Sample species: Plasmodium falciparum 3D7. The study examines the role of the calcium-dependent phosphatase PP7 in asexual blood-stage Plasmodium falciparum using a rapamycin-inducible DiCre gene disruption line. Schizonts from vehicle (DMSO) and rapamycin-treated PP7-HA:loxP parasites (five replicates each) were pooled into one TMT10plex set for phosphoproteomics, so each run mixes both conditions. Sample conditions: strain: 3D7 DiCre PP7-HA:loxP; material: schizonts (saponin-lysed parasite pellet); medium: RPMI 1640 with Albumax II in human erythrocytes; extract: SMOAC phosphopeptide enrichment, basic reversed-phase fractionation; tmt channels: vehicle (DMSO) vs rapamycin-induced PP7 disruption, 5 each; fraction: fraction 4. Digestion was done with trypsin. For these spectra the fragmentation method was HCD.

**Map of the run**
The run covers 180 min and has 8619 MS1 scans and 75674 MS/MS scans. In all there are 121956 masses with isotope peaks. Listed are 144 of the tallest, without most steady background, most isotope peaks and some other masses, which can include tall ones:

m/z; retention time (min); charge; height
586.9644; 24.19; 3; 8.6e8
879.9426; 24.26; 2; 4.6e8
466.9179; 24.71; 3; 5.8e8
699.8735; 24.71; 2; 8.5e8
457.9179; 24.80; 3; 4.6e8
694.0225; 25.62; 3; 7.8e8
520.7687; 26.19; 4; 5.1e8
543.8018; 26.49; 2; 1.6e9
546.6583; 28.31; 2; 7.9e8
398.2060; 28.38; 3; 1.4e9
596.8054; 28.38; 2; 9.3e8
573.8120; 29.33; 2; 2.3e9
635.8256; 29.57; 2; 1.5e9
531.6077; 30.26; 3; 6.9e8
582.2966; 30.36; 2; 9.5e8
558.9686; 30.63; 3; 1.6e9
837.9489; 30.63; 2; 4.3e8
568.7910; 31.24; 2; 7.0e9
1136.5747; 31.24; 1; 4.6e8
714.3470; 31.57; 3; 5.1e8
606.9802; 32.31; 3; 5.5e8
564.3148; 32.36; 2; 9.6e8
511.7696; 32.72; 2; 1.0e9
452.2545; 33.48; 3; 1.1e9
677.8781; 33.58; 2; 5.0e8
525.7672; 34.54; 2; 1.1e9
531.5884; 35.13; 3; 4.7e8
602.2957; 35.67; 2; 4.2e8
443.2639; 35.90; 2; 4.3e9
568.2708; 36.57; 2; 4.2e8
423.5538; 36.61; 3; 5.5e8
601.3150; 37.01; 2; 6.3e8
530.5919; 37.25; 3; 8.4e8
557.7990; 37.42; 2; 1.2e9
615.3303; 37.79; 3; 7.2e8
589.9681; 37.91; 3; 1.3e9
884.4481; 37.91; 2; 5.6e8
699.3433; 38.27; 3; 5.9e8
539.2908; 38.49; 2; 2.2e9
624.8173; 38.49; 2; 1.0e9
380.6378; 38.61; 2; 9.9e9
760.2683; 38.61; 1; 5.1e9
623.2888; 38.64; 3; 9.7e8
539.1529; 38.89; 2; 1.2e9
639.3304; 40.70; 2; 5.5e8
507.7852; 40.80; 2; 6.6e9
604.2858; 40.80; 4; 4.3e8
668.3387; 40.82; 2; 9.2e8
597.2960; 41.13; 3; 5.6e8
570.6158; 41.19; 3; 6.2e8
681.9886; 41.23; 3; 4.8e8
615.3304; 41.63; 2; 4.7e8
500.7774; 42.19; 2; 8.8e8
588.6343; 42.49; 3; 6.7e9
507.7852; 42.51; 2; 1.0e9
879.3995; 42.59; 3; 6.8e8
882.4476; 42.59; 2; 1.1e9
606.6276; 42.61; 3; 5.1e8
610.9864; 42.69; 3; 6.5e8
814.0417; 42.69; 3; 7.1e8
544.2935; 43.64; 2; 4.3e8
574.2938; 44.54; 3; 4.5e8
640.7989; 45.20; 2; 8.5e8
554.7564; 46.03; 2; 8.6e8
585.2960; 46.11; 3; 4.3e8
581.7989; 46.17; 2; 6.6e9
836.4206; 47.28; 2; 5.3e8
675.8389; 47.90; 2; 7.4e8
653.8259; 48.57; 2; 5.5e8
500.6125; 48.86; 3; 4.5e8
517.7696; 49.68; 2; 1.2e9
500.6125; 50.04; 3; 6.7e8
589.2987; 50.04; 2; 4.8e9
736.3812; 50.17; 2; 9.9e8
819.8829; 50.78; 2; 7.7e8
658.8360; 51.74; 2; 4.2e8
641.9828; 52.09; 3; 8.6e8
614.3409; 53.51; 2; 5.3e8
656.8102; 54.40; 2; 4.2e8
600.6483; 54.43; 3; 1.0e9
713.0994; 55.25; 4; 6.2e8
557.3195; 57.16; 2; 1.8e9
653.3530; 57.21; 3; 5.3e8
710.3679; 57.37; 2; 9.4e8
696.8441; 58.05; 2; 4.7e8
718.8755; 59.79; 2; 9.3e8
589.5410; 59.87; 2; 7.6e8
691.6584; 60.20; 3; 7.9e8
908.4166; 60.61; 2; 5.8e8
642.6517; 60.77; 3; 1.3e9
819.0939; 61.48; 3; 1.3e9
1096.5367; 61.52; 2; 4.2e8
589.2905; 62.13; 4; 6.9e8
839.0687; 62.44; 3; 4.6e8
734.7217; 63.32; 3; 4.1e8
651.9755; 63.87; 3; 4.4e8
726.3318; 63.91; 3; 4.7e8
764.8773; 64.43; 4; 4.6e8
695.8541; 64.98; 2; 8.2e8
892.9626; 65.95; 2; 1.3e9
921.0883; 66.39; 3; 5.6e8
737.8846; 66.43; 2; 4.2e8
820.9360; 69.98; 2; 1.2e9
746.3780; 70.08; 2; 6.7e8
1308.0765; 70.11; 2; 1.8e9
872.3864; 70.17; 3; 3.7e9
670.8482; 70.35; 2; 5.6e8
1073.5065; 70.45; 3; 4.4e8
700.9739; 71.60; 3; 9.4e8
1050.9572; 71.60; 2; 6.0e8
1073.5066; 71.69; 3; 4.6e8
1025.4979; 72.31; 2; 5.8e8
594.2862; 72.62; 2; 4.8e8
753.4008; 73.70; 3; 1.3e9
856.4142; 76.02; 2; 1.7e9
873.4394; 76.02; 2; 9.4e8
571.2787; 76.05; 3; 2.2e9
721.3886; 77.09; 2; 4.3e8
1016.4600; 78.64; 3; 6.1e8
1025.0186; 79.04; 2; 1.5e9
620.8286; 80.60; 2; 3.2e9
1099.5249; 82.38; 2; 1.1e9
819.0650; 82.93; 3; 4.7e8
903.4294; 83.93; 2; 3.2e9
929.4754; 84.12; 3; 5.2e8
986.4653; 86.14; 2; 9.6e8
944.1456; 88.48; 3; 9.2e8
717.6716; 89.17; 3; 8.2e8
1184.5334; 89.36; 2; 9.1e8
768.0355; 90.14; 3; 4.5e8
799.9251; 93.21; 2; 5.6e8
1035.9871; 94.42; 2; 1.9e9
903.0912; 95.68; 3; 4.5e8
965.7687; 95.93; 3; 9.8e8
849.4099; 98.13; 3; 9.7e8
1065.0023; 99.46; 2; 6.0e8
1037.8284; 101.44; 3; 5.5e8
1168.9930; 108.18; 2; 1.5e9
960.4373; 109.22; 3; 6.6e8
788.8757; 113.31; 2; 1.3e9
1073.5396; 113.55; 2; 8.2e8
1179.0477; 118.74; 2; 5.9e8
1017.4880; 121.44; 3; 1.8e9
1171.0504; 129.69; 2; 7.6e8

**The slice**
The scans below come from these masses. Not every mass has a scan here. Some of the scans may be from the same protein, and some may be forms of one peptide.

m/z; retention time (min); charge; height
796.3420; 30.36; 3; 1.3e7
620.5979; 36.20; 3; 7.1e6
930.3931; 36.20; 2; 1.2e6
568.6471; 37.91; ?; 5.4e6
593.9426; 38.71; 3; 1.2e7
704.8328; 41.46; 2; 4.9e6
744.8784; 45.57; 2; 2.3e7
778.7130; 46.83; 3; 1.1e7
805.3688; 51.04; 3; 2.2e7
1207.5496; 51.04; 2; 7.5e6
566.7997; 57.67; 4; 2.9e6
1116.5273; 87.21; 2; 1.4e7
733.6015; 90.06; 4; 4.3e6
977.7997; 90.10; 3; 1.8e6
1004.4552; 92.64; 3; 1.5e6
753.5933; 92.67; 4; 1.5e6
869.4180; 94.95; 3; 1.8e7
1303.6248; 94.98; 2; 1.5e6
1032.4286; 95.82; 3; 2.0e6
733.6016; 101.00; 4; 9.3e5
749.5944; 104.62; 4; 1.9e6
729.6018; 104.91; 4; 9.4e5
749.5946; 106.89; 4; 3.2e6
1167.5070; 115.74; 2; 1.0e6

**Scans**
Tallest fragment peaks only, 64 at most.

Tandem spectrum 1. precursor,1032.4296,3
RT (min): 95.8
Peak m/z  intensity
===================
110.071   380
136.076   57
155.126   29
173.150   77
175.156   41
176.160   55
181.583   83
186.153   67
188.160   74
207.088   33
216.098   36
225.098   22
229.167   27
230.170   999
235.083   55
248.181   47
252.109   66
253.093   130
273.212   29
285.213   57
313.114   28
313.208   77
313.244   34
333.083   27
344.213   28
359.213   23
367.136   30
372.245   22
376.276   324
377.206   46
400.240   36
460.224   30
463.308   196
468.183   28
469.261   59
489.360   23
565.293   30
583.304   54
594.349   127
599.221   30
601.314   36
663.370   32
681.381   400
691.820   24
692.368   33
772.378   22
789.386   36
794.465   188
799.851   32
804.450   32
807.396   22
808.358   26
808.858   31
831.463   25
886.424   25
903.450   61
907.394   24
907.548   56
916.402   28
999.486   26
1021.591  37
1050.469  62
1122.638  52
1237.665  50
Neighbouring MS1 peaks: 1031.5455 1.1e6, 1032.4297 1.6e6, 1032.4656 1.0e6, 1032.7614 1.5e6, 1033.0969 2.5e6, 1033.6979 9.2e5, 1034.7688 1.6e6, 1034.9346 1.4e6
Ion assignments: 110.07 -> Imm-H, 136.08 -> Imm-Y, 230.17 -> whole tag, 367.14 -> internal NHD, 376.28 -> y1, 377.21 -> b1, 463.31 -> y2, 468.18 -> internal NHDT, 594.35 -> y3, 663.37 -> y4-H2O, 681.38 -> y4, 794.47 -> y5, 907.55 -> y6, 1021.59 -> y7, 1122.64 -> y8, 1237.67 -> y9
What it could be: {"(tmt)-M(ox)S(ph)S(ph)NHS(ph)IDSYNHDTNLISMSK(tmt)": "very low", "(tmt)-M(ox)S(ph)SNHS(ph)IDS(ph)YNHDTNLISMSK(tmt)": "very low", "(tmt)-M(ox)S(ph)SNHS(ph)IDSY(ph)NHDTNLISMSK(tmt)": "very low", "(tmt)-M(ox)SS(ph)NHS(ph)IDS(ph)YNHDTNLISMSK(tmt)": "very low"}
The doubt is over which residue is modified.
Protein: Regulator of nonsense transcripts 1, putative (PF3D7_1005500, A0A143ZY29), if the peptide is right

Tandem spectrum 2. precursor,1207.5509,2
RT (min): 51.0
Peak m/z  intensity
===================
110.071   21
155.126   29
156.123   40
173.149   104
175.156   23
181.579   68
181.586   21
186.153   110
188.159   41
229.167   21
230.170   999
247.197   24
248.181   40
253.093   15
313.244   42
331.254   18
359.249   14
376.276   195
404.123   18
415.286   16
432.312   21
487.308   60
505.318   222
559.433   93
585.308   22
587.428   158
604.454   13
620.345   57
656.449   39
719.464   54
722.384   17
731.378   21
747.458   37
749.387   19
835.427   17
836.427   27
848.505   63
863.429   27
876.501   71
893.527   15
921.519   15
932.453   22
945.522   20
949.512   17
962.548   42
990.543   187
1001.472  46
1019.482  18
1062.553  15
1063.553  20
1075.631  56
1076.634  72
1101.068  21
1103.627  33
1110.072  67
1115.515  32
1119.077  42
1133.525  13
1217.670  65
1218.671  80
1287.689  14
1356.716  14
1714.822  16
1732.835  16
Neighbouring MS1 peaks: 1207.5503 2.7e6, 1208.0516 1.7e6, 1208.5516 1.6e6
Ion assignments: 230.17 -> whole tag, 359.25 -> y1-NH3, 376.28 -> y1, 404.12 -> internal C(cam)EN, 487.31 -> y2-H2O, 505.32 -> y2, 559.43 -> a1, 587.43 -> b1, 620.35 -> y3, 719.46 -> a2, 731.38 -> y4-H2O, 747.46 -> b2, 749.39 -> y4, 848.51 -> a3, 863.43 -> y5, 876.50 -> b3, 932.45 -> y6-H3PO4, 962.55 -> a4, 990.54 -> b4, 1075.63 -> a5, 1076.63 -> a5 13C, 1103.63 -> b5, 1217.67 -> b6, 1218.67 -> b6 13C
What it could be: {"(tmt)-K(tmt)C(cam)ENINS(ph)S(ph)NEDEK(tmt)": "very high"}
Protein: Regulator of nonsense transcripts 1, putative (PF3D7_1005500, A0A143ZY29)

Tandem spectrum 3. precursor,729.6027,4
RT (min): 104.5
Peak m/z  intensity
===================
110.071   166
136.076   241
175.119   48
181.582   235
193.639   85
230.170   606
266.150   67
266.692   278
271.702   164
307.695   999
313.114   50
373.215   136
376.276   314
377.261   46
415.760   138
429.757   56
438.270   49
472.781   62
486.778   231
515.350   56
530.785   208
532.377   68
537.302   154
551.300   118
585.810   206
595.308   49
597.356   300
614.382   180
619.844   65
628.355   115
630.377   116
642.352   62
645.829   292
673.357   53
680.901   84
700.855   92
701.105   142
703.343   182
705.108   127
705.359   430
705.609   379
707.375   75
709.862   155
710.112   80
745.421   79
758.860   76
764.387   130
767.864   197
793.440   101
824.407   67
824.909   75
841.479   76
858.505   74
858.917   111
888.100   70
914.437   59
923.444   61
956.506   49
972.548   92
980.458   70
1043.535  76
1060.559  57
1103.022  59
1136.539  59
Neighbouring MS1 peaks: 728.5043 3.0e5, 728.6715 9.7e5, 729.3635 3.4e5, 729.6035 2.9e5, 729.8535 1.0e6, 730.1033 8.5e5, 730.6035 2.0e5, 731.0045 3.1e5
Ion assignments: 136.08 -> Imm-Y, 193.64 -> b1++, 230.17 -> whole tag, 266.69 -> y2++, 307.70 -> b3++, 373.22 -> b4++, 376.28 -> y1, 429.76 -> b5++, 486.78 -> b6++, 515.35 -> y2-NH3, 530.79 -> y6++, 532.38 -> y2, 551.30 -> b7++, 585.81 -> b8-H3PO4++, 595.31 -> y7++, 597.36 -> b3-NH3, 614.38 -> b3, 630.38 -> y3-NH3, 642.35 -> b9-H3PO4++, 645.83 -> y8++, 703.34 -> y9++, 705.11 -> parent-H3PO4++++, 745.42 -> b4, 758.86 -> y10-H2O++, 764.39 -> b11-H3PO4++, 767.86 -> y10++, 793.44 -> y4-NH3, 824.41 -> y11++, 824.91 -> y11++ 13C, 841.48 -> b5-NH3, 858.51 -> b5, 858.92 -> y12-H3PO4++, 923.44 -> y13-H3PO4++, 956.51 -> y5-NH3, 972.55 -> b6, 980.46 -> y14-H3PO4++, 1043.54 -> y6-NH3, 1060.56 -> y6
What it could be: {"(tmt)-RLDMLNES(ph)LEDTESYYDRK(tmt)": "very high"}
Protein: Regulator of nonsense transcripts 1, putative (PF3D7_1005500, A0A143ZY29)

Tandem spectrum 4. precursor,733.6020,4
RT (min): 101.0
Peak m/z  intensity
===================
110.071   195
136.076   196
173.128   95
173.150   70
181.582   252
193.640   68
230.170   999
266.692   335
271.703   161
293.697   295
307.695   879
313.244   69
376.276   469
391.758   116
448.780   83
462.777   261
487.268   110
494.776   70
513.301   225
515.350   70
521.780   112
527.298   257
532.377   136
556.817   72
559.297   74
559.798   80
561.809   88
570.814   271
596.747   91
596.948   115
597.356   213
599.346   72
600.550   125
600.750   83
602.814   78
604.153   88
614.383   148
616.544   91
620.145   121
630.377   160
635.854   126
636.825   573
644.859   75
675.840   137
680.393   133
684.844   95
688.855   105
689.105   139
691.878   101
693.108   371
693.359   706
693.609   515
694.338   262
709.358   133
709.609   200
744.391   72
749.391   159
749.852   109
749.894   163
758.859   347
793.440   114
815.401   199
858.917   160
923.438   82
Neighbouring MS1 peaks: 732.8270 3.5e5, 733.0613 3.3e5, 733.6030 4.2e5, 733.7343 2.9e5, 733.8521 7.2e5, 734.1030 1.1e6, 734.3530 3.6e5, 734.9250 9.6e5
Relative to scan 3, the neutral mass is about 16.00 Da heavier. The peaks in common include that scan's b1++, b3, b3++, y1, y2 and y2++. Moved by the same mass, divided by the ion's charge: scan 3's b6++ to 494.78, b7++ to 559.30.
Ion assignments: 136.08 -> Imm-Y, 193.64 -> b1++, 230.17 -> whole tag, 266.69 -> y2++, 307.70 -> b3++, 376.28 -> y1, 487.27 -> y5++, 494.78 -> b6++, 515.35 -> y2-NH3, 521.78 -> y6-H3PO4++, 532.38 -> y2, 559.30 -> b7++, 559.80 -> b7++ 13C, 597.36 -> b3-NH3, 602.81 -> b8++, 614.38 -> b3, 630.38 -> y3-NH3, 636.83 -> y8-H3PO4++, 694.34 -> y9-H3PO4++, 744.39 -> b4-NH3, 758.86 -> y10-H3PO4++, 793.44 -> y4-NH3, 815.40 -> y11-H3PO4++, 858.92 -> y12-H3PO4++, 923.44 -> y13-H3PO4++
What it could be: {"(tmt)-RLDM(ox)LNESLEDTES(ph)YYDRK(tmt)": "high", "(tmt)-RLDM(ox)LNESLEDT(ph)ESYYDRK(tmt)": "very low"}
The doubt is over which residue is modified.
Protein: Regulator of nonsense transcripts 1, putative (PF3D7_1005500, A0A143ZY29)

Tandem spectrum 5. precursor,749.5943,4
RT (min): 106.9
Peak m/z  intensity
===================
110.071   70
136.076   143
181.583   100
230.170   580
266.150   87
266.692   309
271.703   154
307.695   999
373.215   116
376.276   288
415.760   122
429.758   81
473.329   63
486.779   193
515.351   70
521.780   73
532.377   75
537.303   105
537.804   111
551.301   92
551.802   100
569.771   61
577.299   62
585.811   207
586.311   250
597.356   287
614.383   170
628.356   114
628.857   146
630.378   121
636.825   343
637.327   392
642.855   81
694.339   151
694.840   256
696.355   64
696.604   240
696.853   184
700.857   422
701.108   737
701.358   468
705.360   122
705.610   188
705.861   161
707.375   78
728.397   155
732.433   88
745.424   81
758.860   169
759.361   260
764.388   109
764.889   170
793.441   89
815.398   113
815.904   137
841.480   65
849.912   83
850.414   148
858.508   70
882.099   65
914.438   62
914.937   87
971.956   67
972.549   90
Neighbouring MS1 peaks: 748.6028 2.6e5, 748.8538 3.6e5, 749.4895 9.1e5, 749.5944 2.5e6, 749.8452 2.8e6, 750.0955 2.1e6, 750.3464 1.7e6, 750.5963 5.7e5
Against scan 3, the neutral mass is about 79.97 Da heavier. The peaks in common include that scan's b5, b5++, b6, b6++, b7++, y1, y2 and y2++.
Ion assignments: 136.08 -> Imm-Y, 230.17 -> whole tag, 266.69 -> y2++, 307.70 -> b3++, 373.22 -> b4++, 376.28 -> y1, 429.76 -> b5++, 486.78 -> b6++, 515.35 -> y2-NH3, 521.78 -> y6-H3PO4++, 532.38 -> y2, 551.30 -> b7++, 551.80 -> b7++ 13C, 585.81 -> b8-H3PO4++, 586.31 -> b8-H3PO4++ 13C, 597.36 -> b3-NH3, 614.38 -> b3, 630.38 -> y3-NH3, 636.83 -> y8-H3PO4++, 637.33 -> y8-H3PO4++ 13C, 694.34 -> y9-H3PO4++, 694.84 -> y9-H3PO4++ 13C, 728.40 -> b4-NH3, 745.42 -> b4, 758.86 -> y10-H3PO4++, 759.36 -> y10-H3PO4++ 13C, 764.39 -> b11-H3PO4++, 764.89 -> b11-H3PO4++ 13C, 793.44 -> y4-NH3, 815.40 -> y11-H3PO4++, 815.90 -> y11-H3PO4++ 13C, 841.48 -> b5-NH3, 858.51 -> b5, 972.55 -> b6
What it could be: {"(tmt)-RLDMLNES(ph)LEDTES(ph)YYDRK(tmt)": "high", "(tmt)-RLDMLNES(ph)LEDT(ph)ESYYDRK(tmt)": "very low"}
The doubt is over which residue is modified.
Protein: Regulator of nonsense transcripts 1, putative (PF3D7_1005500, A0A143ZY29)

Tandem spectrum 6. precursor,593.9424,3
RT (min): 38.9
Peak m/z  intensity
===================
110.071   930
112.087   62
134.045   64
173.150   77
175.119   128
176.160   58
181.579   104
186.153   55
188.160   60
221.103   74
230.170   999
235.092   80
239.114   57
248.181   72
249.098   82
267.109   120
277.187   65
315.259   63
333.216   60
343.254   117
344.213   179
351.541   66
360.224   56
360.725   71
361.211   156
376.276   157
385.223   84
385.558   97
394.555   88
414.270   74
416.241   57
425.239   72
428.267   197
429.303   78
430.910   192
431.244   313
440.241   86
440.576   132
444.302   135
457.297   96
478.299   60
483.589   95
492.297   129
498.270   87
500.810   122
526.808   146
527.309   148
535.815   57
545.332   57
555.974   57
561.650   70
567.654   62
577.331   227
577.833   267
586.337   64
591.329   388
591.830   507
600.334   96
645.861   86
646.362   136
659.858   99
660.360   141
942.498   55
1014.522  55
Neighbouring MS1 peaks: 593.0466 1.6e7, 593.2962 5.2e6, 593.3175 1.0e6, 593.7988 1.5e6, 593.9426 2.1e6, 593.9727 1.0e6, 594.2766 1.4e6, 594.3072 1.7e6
Ion assignments: 110.07 -> Imm-H, 134.05 -> y1, 230.17 -> whole tag, 235.09 -> y2, 333.22 -> a1, 361.21 -> b1, 428.27 -> b3++, 492.30 -> b4++, 498.27 -> b2, 526.81 -> b5-H3PO4++, 527.31 -> b5-H3PO4++ 13C, 591.33 -> b6-H3PO4++, 591.83 -> b6-H3PO4++ 13C, 659.86 -> b7-H3PO4++, 660.36 -> b7-H3PO4++ 13C
What it could be: {"(tmt)-MHK(tmt)QS(ph)EHETD": "very high"}
Protein: U3 small nucleolar RNA-associated protein 7, putative (PF3D7_0722600, Q8IBM7)

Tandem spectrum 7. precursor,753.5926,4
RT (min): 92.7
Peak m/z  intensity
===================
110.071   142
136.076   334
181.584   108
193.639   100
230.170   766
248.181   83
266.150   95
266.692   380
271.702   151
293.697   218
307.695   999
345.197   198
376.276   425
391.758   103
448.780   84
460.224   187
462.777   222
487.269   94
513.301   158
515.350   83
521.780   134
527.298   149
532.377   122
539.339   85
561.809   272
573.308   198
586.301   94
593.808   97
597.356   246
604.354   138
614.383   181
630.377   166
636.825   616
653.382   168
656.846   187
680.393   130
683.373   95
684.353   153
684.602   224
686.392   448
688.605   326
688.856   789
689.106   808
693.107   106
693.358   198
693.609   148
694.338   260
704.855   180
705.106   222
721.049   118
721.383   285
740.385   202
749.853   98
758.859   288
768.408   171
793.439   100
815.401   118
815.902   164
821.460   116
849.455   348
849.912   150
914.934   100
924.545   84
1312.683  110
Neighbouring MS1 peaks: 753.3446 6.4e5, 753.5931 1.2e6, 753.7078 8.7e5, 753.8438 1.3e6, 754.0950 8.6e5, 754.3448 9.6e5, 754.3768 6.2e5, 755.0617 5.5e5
Compared with scan 4, this peptide measures about 79.96 Da heavier. Shared peaks include that scan's b1++, b3, b3++, y1, y2, y2++ and y5++.
Ion assignments: 136.08 -> Imm-Y, 193.64 -> b1++, 230.17 -> whole tag, 266.69 -> y2++, 307.70 -> b3++, 376.28 -> y1, 487.27 -> y5++, 515.35 -> y2-NH3, 521.78 -> y6-H3PO4++, 532.38 -> y2, 586.30 -> y7-H3PO4++, 593.81 -> b8-H3PO4++, 597.36 -> b3-NH3, 614.38 -> b3, 630.38 -> y3-NH3, 636.83 -> y8-H3PO4++, 694.34 -> y9-H3PO4++, 758.86 -> y10-H3PO4++, 793.44 -> y4-NH3, 815.40 -> y11-H3PO4++, 815.90 -> y11-H3PO4++ 13C, 924.55 -> b6-CH4SO
What it could be: {"(tmt)-RLDM(ox)LNES(ph)LEDTES(ph)YYDRK(tmt)": "very high"}
Protein: Regulator of nonsense transcripts 1, putative (PF3D7_1005500, A0A143ZY29)

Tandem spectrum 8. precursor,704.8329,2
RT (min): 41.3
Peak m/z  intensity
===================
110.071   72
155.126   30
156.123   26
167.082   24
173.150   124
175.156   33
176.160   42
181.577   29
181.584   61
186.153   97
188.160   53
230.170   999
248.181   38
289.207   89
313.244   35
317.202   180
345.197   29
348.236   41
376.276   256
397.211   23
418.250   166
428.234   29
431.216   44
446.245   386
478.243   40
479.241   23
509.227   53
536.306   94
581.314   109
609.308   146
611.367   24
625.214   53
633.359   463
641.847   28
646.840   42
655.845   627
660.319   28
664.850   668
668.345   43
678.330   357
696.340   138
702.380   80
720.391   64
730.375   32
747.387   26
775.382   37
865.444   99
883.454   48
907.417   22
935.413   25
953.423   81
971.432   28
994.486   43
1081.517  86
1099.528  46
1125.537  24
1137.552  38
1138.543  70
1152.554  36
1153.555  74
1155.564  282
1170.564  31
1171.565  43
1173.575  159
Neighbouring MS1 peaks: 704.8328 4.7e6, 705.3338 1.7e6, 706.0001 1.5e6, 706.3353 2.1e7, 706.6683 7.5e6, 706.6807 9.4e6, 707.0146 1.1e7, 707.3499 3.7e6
Ion assignments: 230.17 -> whole tag, 289.21 -> a1, 317.20 -> b1, 376.28 -> y1, 418.25 -> a2, 428.23 -> b2-H2O, 446.25 -> b2, 536.31 -> y2, 581.31 -> a3, 609.31 -> b3, 633.36 -> y3, 655.85 -> parent-H3PO4++, 678.33 -> b4-H3PO4, 702.38 -> y4-H3PO4, 775.38 -> b5-H3PO4, 865.44 -> y5-H3PO4, 935.41 -> b6-H3PO4, 994.49 -> y6-H3PO4
What it could be: {"(tmt)-SEYS(ph)PC(cam)K(tmt)": "very high"}
Protein: Regulator of nonsense transcripts 1, putative (PF3D7_1005500, A0A143ZY29)

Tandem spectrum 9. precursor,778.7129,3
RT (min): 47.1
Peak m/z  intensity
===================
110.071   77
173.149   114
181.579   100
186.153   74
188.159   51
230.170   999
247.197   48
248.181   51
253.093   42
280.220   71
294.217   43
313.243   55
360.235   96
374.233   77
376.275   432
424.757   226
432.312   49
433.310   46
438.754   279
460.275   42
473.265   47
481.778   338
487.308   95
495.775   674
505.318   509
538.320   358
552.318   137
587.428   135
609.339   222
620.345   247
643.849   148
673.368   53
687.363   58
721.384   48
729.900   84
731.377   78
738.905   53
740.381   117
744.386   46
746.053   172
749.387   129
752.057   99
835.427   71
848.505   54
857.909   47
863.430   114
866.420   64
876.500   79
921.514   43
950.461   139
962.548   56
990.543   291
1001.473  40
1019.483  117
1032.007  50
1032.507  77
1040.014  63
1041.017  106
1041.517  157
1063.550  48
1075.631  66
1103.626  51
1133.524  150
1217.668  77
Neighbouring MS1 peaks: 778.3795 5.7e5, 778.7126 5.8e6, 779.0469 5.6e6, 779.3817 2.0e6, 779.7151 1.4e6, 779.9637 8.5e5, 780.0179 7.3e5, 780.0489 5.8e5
Compared with scan 2, this peptide measures about 79.97 Da lighter. Shared peaks include scan 2's b4, b5, b6, y1, y2, y3, y4 and y5.
Ion assignments: 230.17 -> whole tag, 294.22 -> b1++, 374.23 -> b2++, 376.28 -> y1, 438.75 -> b3++, 487.31 -> y2-H2O, 495.78 -> b4++, 505.32 -> y2, 552.32 -> b5++, 587.43 -> b1, 609.34 -> b6++, 620.35 -> y3, 643.85 -> b7-H3PO4++, 687.36 -> b8-H3PO4++, 731.38 -> y4-H2O, 744.39 -> b9-H3PO4++, 746.05 -> parent-H3PO4+++, 749.39 -> y4, 848.51 -> a3, 863.43 -> y5, 866.42 -> b11-H3PO4++, 876.50 -> b3, 950.46 -> y6, 962.55 -> a4, 990.54 -> b4, 1019.48 -> y7-H3PO4, 1075.63 -> a5, 1103.63 -> b5, 1133.52 -> y8-H3PO4, 1217.67 -> b6
What it could be: {"(tmt)-K(tmt)C(cam)ENINS(ph)SNEDEK(tmt)": "very high"}
Protein: Regulator of nonsense transcripts 1, putative (PF3D7_1005500, A0A143ZY29)

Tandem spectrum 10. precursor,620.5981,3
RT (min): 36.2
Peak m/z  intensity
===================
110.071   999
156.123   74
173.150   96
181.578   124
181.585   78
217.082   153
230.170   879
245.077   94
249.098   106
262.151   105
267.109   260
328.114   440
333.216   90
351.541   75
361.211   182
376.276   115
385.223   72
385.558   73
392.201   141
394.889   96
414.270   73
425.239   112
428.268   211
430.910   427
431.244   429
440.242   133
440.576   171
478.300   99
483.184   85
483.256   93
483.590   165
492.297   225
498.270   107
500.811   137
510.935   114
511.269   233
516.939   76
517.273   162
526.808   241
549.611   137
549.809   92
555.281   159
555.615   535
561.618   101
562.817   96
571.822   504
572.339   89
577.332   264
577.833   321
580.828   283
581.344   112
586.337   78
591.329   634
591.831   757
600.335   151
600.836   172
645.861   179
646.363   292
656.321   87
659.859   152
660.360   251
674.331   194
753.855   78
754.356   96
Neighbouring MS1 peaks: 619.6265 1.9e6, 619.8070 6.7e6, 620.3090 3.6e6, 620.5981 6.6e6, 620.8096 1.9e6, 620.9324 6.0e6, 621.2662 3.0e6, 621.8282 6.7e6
Compared with scan 6, the neutral mass is about 79.97 Da heavier. Shared peaks include scan 6's b1, b2, b3++ and b4++.
Ion assignments: 110.07 -> Imm-H, 217.08 -> y2-H3PO4, 230.17 -> whole tag, 333.22 -> a1, 361.21 -> b1, 428.27 -> b3++, 483.18 -> y4-H3PO4, 492.30 -> b4++, 498.27 -> b2, 526.81 -> b5-H3PO4++, 591.33 -> b6-H3PO4++, 591.83 -> b6-H3PO4++ 13C, 659.86 -> b7-H3PO4++
What it could be: {"(tmt)-MHK(tmt)QS(ph)EHET(ph)D": "very high"}
Protein: U3 small nucleolar RNA-associated protein 7, putative (PF3D7_0722600, Q8IBM7)

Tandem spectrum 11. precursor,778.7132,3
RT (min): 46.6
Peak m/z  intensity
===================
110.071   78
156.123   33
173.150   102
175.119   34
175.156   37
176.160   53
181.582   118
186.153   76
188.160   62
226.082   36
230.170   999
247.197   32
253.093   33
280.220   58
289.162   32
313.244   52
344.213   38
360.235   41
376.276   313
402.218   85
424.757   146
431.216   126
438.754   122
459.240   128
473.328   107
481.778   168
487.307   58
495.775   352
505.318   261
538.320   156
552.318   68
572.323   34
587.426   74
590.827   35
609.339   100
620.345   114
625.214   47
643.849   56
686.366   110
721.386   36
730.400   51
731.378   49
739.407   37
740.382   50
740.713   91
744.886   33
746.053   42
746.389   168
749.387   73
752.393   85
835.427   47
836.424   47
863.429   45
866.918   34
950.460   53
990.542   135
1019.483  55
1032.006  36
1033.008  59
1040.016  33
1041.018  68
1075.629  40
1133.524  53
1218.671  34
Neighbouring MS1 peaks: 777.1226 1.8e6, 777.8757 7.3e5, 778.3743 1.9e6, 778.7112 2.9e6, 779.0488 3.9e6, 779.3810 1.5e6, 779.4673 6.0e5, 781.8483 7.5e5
The same precursor as scan 9. Shared peaks include scan 9's b5++, b6++, y1, y2, y3, y4, y5 and y6.
Ion assignments: 230.17 -> whole tag, 376.28 -> y1, 438.75 -> b3++, 487.31 -> y2-H2O, 495.78 -> b4++, 505.32 -> y2, 552.32 -> b5++, 587.43 -> b1, 609.34 -> b6++, 620.35 -> y3, 643.85 -> b7-H3PO4++, 731.38 -> y4-H2O, 746.05 -> parent-H3PO4+++, 749.39 -> y4, 863.43 -> y5, 950.46 -> y6, 990.54 -> b4, 1019.48 -> y7-H3PO4, 1133.52 -> y8-H3PO4
What it could be: {"(tmt)-K(tmt)C(cam)ENINS(ph)SNEDEK(tmt)": "very high"}
Protein: Regulator of nonsense transcripts 1, putative (PF3D7_1005500, A0A143ZY29)

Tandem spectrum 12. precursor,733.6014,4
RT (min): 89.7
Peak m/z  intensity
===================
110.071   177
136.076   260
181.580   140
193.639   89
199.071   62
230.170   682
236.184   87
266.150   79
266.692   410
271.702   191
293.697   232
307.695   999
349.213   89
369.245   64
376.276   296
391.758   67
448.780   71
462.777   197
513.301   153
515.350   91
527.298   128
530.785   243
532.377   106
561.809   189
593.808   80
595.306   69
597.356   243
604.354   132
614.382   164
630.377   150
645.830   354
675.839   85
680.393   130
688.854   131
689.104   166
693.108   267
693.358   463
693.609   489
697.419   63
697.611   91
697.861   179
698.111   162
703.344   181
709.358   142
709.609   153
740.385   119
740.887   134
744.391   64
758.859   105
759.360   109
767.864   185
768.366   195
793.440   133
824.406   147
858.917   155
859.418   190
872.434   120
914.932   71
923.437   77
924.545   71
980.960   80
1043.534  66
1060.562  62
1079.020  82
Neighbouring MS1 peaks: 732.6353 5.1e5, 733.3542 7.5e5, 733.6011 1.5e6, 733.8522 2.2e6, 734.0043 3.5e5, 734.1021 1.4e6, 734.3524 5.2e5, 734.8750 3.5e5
Same precursor as scan 4, but 11 min earlier. A modification may sit on another residue here, which would move the fragments between the two sites. Recurring here: that scan's b1++, b3, b3++, y1, y2 and y2++.
Ion assignments: 136.08 -> Imm-Y, 193.64 -> b1++, 230.17 -> whole tag, 266.69 -> y2++, 307.70 -> b3++, 376.28 -> y1, 515.35 -> y2-NH3, 530.79 -> y6++, 532.38 -> y2, 593.81 -> b8-H3PO4++, 595.31 -> y7++, 597.36 -> b3-NH3, 614.38 -> b3, 630.38 -> y3-NH3, 645.83 -> y8++, 697.42 -> b4-CH4SO, 703.34 -> y9++, 744.39 -> b4-NH3, 758.86 -> y10-H2O++, 759.36 -> y10-H2O++ 13C, 767.86 -> y10++, 768.37 -> y10++ 13C, 793.44 -> y4-NH3, 824.41 -> y11++, 858.92 -> y12-H3PO4++, 859.42 -> y12-H3PO4++ 13C, 923.44 -> y13-H3PO4++, 924.55 -> b6-CH4SO, 1043.53 -> y6-NH3, 1060.56 -> y6
What it could be: {"(tmt)-RLDM(ox)LNES(ph)LEDTESYYDRK(tmt)": "very high"}
Protein: Regulator of nonsense transcripts 1, putative (PF3D7_1005500, A0A143ZY29)

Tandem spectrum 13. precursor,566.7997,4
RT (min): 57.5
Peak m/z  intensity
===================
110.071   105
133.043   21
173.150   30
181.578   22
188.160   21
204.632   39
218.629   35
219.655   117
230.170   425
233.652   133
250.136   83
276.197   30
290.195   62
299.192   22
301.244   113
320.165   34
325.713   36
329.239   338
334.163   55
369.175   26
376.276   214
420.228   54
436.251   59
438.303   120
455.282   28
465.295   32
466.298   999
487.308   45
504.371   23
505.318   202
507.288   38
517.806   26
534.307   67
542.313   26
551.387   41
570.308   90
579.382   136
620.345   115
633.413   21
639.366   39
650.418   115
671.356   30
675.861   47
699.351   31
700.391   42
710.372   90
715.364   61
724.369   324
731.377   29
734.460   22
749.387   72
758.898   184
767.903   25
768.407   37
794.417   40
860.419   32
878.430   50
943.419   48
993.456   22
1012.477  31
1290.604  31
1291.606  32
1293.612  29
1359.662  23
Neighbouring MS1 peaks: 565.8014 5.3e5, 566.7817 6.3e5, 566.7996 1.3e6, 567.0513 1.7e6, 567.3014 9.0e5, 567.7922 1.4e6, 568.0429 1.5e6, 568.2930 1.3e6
Ion assignments: 110.07 -> Imm-H, 230.17 -> whole tag, 233.65 -> b2++, 290.20 -> b3++, 301.24 -> a1, 325.71 -> b4++, 329.24 -> b1, 376.28 -> y1, 438.30 -> a2, 466.30 -> b2, 487.31 -> y2-H2O, 505.32 -> y2, 551.39 -> a3, 579.38 -> b3, 620.35 -> y3, 650.42 -> b4, 675.86 -> y7++, 710.37 -> y8-H3PO4++, 731.38 -> y4-H2O, 749.39 -> y4, 758.90 -> y9-H3PO4++, 794.42 -> y10-H3PO4++, 860.42 -> y5-H2O, 878.43 -> y5, 993.46 -> y6
What it could be: {"(tmt)-VHIAPS(ph)K(tmt)DEEDEK(tmt)": "very high"}
Protein: U3 small nucleolar RNA-associated protein 7, putative (PF3D7_0722600, Q8IBM7)

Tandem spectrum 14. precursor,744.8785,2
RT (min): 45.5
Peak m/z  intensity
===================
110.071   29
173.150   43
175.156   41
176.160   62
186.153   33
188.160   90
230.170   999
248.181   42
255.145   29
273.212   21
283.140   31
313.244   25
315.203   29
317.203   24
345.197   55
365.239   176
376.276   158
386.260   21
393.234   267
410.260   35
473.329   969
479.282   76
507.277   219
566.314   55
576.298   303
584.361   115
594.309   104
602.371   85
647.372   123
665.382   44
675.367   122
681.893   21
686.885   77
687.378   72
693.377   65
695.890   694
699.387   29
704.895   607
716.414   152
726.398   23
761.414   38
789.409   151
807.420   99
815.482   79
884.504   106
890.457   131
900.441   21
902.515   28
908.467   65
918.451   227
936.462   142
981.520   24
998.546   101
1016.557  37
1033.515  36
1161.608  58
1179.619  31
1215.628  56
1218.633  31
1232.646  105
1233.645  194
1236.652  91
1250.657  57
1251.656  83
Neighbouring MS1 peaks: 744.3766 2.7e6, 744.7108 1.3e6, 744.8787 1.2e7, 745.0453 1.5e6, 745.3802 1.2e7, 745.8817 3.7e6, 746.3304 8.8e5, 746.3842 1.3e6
Ion assignments: 230.17 -> whole tag, 365.24 -> a1, 376.28 -> y1, 393.23 -> b1, 473.33 -> y2, 479.28 -> a2, 507.28 -> b2, 576.30 -> b3-H3PO4, 584.36 -> y3-H2O, 602.37 -> y3, 675.37 -> b4-H3PO4, 695.89 -> parent-H3PO4++, 699.39 -> y4-NH3, 716.41 -> y4, 789.41 -> b5-H3PO4, 815.48 -> y5, 884.50 -> y6-H3PO4, 918.45 -> b6-H3PO4, 998.55 -> y7-H3PO4
What it could be: {"(tmt)-YNS(ph)VNEPK(tmt)": "very high"}
Protein: U3 small nucleolar RNA-associated protein 7, putative (PF3D7_0722600, Q8IBM7)

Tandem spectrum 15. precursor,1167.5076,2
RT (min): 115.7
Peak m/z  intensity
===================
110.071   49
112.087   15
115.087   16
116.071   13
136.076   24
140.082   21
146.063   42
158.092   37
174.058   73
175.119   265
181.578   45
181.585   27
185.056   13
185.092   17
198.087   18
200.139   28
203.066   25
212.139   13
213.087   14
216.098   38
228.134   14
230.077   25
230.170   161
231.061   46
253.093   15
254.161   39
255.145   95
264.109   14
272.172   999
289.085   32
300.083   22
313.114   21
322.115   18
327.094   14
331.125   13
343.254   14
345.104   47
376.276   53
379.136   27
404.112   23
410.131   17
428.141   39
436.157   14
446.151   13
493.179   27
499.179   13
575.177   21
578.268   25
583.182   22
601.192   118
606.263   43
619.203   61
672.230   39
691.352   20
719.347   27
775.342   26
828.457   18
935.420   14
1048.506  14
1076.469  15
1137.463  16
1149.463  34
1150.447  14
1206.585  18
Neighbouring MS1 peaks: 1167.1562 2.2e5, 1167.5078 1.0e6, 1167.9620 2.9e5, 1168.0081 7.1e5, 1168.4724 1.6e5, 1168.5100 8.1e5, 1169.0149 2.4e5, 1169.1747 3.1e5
Ion assignments: 110.07 -> Imm-H, 112.09 -> Imm-R-NH3, 146.06 -> a1, 158.09 -> y1-NH3, 174.06 -> b1, 175.12 -> y1, 185.09 -> internal DP-CO, 198.09 -> internal NT-H2O, 200.14 -> internal NI-CO, 203.07 -> internal DD-CO, 213.09 -> internal DP, 216.10 -> internal NT, 228.13 -> internal NI, 230.08 -> internal DN, 231.06 -> internal DD, 253.09 -> internal HD, 254.16 -> y2-H2O, 255.15 -> y2-NH3, 272.17 -> y2, 289.09 -> b2, 313.11 -> internal DNT-H2O, 331.13 -> internal DNT, 345.10 -> internal DDN, 404.11 -> b3, 446.15 -> internal DDNT, 601.19 -> b5-H2O, 619.20 -> b5, 672.23 -> b6-H2O, 828.46 -> y7, 1206.59 -> y11-H3PO4
What it could be: {"(ac)-MDDNTANIIGS(ph)HDNILTDPR": "high"}
Protein: 26S proteasome regulatory subunit p55, putative (PF3D7_1017900, Q8IJM0)

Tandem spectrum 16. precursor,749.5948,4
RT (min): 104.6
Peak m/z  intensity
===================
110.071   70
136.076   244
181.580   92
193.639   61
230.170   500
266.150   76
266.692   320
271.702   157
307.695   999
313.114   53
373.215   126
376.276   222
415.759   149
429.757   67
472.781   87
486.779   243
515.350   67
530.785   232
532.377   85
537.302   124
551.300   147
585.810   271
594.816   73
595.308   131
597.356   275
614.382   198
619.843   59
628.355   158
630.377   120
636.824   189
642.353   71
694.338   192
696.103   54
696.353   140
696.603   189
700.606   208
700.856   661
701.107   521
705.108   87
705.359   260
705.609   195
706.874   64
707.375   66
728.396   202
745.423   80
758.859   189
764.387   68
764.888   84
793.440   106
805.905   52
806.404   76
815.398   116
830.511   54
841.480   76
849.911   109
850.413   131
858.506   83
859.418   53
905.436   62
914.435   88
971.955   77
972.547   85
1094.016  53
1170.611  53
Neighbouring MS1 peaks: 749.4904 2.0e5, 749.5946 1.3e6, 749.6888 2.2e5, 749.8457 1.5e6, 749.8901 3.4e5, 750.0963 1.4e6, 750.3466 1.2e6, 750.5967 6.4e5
Same precursor as scan 5, but 2 min earlier. A modification may sit on another residue here, which would move the fragments between the two sites. Recurring here: scan 5's b5, b5++, b6, b6++, b7++, y1, y2 and y2++.
Ion assignments: 136.08 -> Imm-Y, 193.64 -> b1++, 230.17 -> whole tag, 266.69 -> y2++, 307.70 -> b3++, 373.22 -> b4++, 376.28 -> y1, 429.76 -> b5++, 486.78 -> b6++, 515.35 -> y2-NH3, 530.79 -> y6++, 532.38 -> y2, 551.30 -> b7++, 585.81 -> b8-H3PO4++, 595.31 -> y7++, 597.36 -> b3-NH3, 614.38 -> b3, 630.38 -> y3-NH3, 636.82 -> y8-H3PO4++, 642.35 -> b9-H3PO4++, 694.34 -> y9-H3PO4++, 706.87 -> b10-H3PO4++, 707.38 -> b10-H3PO4++ 13C, 728.40 -> b4-NH3, 745.42 -> b4, 758.86 -> y10-H3PO4++, 764.39 -> b11-H3PO4++, 764.89 -> b11-H3PO4++ 13C, 793.44 -> y4-NH3, 815.40 -> y11-H3PO4++, 830.51 -> a5, 841.48 -> b5-NH3, 858.51 -> b5, 972.55 -> b6, 1170.61 -> b8-H3PO4
What it could be: {"(tmt)-RLDMLNES(ph)LEDT(ph)ESYYDRK(tmt)": "high"}
Protein: Regulator of nonsense transcripts 1, putative (PF3D7_1005500, A0A143ZY29)

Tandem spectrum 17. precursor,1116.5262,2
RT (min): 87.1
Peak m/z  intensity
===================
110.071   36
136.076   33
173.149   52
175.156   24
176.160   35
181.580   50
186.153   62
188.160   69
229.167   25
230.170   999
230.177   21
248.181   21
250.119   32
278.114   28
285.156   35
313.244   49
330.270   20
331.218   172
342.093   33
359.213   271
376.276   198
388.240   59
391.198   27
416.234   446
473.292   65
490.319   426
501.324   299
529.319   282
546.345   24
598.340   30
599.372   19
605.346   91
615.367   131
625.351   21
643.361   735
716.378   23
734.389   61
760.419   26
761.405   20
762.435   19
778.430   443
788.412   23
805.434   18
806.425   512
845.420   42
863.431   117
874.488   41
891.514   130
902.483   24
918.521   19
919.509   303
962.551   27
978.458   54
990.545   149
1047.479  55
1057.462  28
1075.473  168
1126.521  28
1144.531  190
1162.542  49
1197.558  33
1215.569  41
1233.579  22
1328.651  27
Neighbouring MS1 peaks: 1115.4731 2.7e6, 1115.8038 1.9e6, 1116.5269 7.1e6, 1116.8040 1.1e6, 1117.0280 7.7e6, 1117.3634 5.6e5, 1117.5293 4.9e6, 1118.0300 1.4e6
Ion assignments: 136.08 -> Imm-Y, 230.17 -> whole tag, 250.12 -> internal NY-CO, 278.11 -> internal NY, 285.16 -> internal GIN, 331.22 -> a1, 359.21 -> b1, 376.28 -> y1, 388.24 -> a2, 391.20 -> internal INY, 416.23 -> b2, 473.29 -> y2-NH3, 490.32 -> y2, 501.32 -> a3, 529.32 -> b3, 605.35 -> y3, 615.37 -> a4, 625.35 -> b4-H2O, 643.36 -> b4, 716.38 -> y4-H2O, 734.39 -> y4, 778.43 -> a5, 788.41 -> b5-H2O, 806.43 -> b5, 845.42 -> y5-H2O, 863.43 -> y5, 891.51 -> a6, 902.48 -> b6-NH3, 919.51 -> b6, 962.55 -> a7, 978.46 -> y6, 990.55 -> b7, 1047.48 -> y7-H3PO4, 1144.53 -> y8-H3PO4, 1215.57 -> y9-H3PO4, 1328.65 -> y10-H3PO4
What it could be: {"(tmt)-EGINYLAPS(ph)DEEDNK(tmt)": "very high"}
Protein: U3 small nucleolar RNA-associated protein 7, putative (PF3D7_0722600, Q8IBM7)

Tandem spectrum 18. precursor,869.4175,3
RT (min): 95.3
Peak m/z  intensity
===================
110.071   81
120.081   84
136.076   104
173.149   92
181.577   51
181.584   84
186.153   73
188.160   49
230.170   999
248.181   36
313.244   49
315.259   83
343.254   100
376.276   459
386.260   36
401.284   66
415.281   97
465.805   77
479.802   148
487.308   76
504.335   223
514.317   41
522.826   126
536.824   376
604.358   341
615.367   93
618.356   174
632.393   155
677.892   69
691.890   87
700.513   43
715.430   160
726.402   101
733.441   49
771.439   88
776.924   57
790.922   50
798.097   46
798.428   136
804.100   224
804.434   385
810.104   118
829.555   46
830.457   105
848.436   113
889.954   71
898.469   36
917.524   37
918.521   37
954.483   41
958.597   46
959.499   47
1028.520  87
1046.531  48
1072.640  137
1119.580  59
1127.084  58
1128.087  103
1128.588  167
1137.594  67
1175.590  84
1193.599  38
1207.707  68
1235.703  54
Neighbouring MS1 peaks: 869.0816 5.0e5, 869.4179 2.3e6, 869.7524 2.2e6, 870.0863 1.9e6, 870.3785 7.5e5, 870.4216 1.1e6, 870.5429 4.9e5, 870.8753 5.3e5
Ion assignments: 120.08 -> Imm-F, 136.08 -> Imm-Y, 230.17 -> whole tag, 315.26 -> a1, 343.25 -> b1, 376.28 -> y1, 415.28 -> b3++, 479.80 -> b4++, 487.31 -> y2-NH3, 504.34 -> y2, 536.82 -> b5++, 615.37 -> y3-NH3, 618.36 -> b6++, 632.39 -> y3, 691.89 -> b7++, 700.51 -> b2, 715.43 -> y4-H3PO4, 726.40 -> b8-H3PO4++, 790.92 -> b9-H3PO4++, 829.56 -> b3, 830.46 -> y5-H3PO4, 848.44 -> b10-H3PO4++, 958.60 -> b4, 959.50 -> y6-H3PO4, 1072.64 -> b5, 1207.71 -> a6, 1235.70 -> b6
What it could be: {"(tmt)-IK(tmt)EENYFS(ph)EDT(ph)QQK(tmt)": "very high"}
Protein: Regulator of nonsense transcripts 1, putative (PF3D7_1005500, A0A143ZY29)

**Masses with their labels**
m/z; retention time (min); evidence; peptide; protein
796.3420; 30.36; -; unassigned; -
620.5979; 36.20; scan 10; (tmt)-MHK(tmt)QS(ph)EHET(ph)D; U3 small nucleolar RNA-associated protein 7, putative (Q8IBM7)
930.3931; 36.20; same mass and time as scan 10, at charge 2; (tmt)-MHK(tmt)QS(ph)EHET(ph)D; U3 small nucleolar RNA-associated protein 7, putative (Q8IBM7)
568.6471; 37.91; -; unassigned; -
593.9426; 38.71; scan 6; (tmt)-MHK(tmt)QS(ph)EHETD; U3 small nucleolar RNA-associated protein 7, putative (Q8IBM7)
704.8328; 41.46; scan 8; (tmt)-SEYS(ph)PC(cam)K(tmt); Regulator of nonsense transcripts 1, putative (A0A143ZY29)
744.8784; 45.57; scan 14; (tmt)-YNS(ph)VNEPK(tmt); U3 small nucleolar RNA-associated protein 7, putative (Q8IBM7)
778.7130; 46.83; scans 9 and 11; (tmt)-K(tmt)C(cam)ENINS(ph)SNEDEK(tmt); Regulator of nonsense transcripts 1, putative (A0A143ZY29)
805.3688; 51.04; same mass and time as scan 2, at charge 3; (tmt)-K(tmt)C(cam)ENINS(ph)S(ph)NEDEK(tmt); Regulator of nonsense transcripts 1, putative (A0A143ZY29)
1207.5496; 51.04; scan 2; (tmt)-K(tmt)C(cam)ENINS(ph)S(ph)NEDEK(tmt); Regulator of nonsense transcripts 1, putative (A0A143ZY29)
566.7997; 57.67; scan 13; (tmt)-VHIAPS(ph)K(tmt)DEEDEK(tmt); U3 small nucleolar RNA-associated protein 7, putative (Q8IBM7)
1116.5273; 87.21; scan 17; (tmt)-EGINYLAPS(ph)DEEDNK(tmt); U3 small nucleolar RNA-associated protein 7, putative (Q8IBM7)
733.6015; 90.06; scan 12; (tmt)-RLDM(ox)LNES(ph)LEDTESYYDRK(tmt); Regulator of nonsense transcripts 1, putative (A0A143ZY29)
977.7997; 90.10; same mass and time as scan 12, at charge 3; (tmt)-RLDM(ox)LNES(ph)LEDTESYYDRK(tmt); Regulator of nonsense transcripts 1, putative (A0A143ZY29)
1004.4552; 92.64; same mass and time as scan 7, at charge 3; (tmt)-RLDM(ox)LNES(ph)LEDTES(ph)YYDRK(tmt); Regulator of nonsense transcripts 1, putative (A0A143ZY29)
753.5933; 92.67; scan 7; (tmt)-RLDM(ox)LNES(ph)LEDTES(ph)YYDRK(tmt); Regulator of nonsense transcripts 1, putative (A0A143ZY29)
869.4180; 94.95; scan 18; (tmt)-IK(tmt)EENYFS(ph)EDT(ph)QQK(tmt); Regulator of nonsense transcripts 1, putative (A0A143ZY29)
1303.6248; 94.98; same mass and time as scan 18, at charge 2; (tmt)-IK(tmt)EENYFS(ph)EDT(ph)QQK(tmt); Regulator of nonsense transcripts 1, putative (A0A143ZY29)
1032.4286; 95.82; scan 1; (tmt)-M(ox)S(ph)S(ph)NHS(ph)IDSYNHDTNLISMSK(tmt) (only a guess); Regulator of nonsense transcripts 1, putative (A0A143ZY29), if the peptide is right
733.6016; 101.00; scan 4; (tmt)-RLDM(ox)LNESLEDTES(ph)YYDRK(tmt) (site uncertain); Regulator of nonsense transcripts 1, putative (A0A143ZY29)
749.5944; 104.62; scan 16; (tmt)-RLDMLNES(ph)LEDT(ph)ESYYDRK(tmt); Regulator of nonsense transcripts 1, putative (A0A143ZY29)
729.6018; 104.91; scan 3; (tmt)-RLDMLNES(ph)LEDTESYYDRK(tmt); Regulator of nonsense transcripts 1, putative (A0A143ZY29)
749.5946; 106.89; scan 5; (tmt)-RLDMLNES(ph)LEDTES(ph)YYDRK(tmt) (site uncertain); Regulator of nonsense transcripts 1, putative (A0A143ZY29)
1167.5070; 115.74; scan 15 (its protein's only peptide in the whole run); (ac)-MDDNTANIIGS(ph)HDNILTDPR; 26S proteasome regulatory subunit p55, putative (Q8IJM0) (rests on one peptide)

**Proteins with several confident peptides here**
- Scans 2, 3, 4, 5, 7, 8, 9, 11, 12, 16 and 18: 4 peptides of Regulator of nonsense transcripts 1, putative (PF3D7_1005500, A0A143ZY29). These scans cover residues 32-45, 76-82, 88-106 and 417-429 of its 1579 residues. Scan 1 may belong here too.
- Scans 6, 10, 13, 14 and 17: 4 peptides of U3 small nucleolar RNA-associated protein 7, putative (PF3D7_0722600, Q8IBM7). These scans cover residues 106-126, 182-196 and 593-602 of its 602 residues.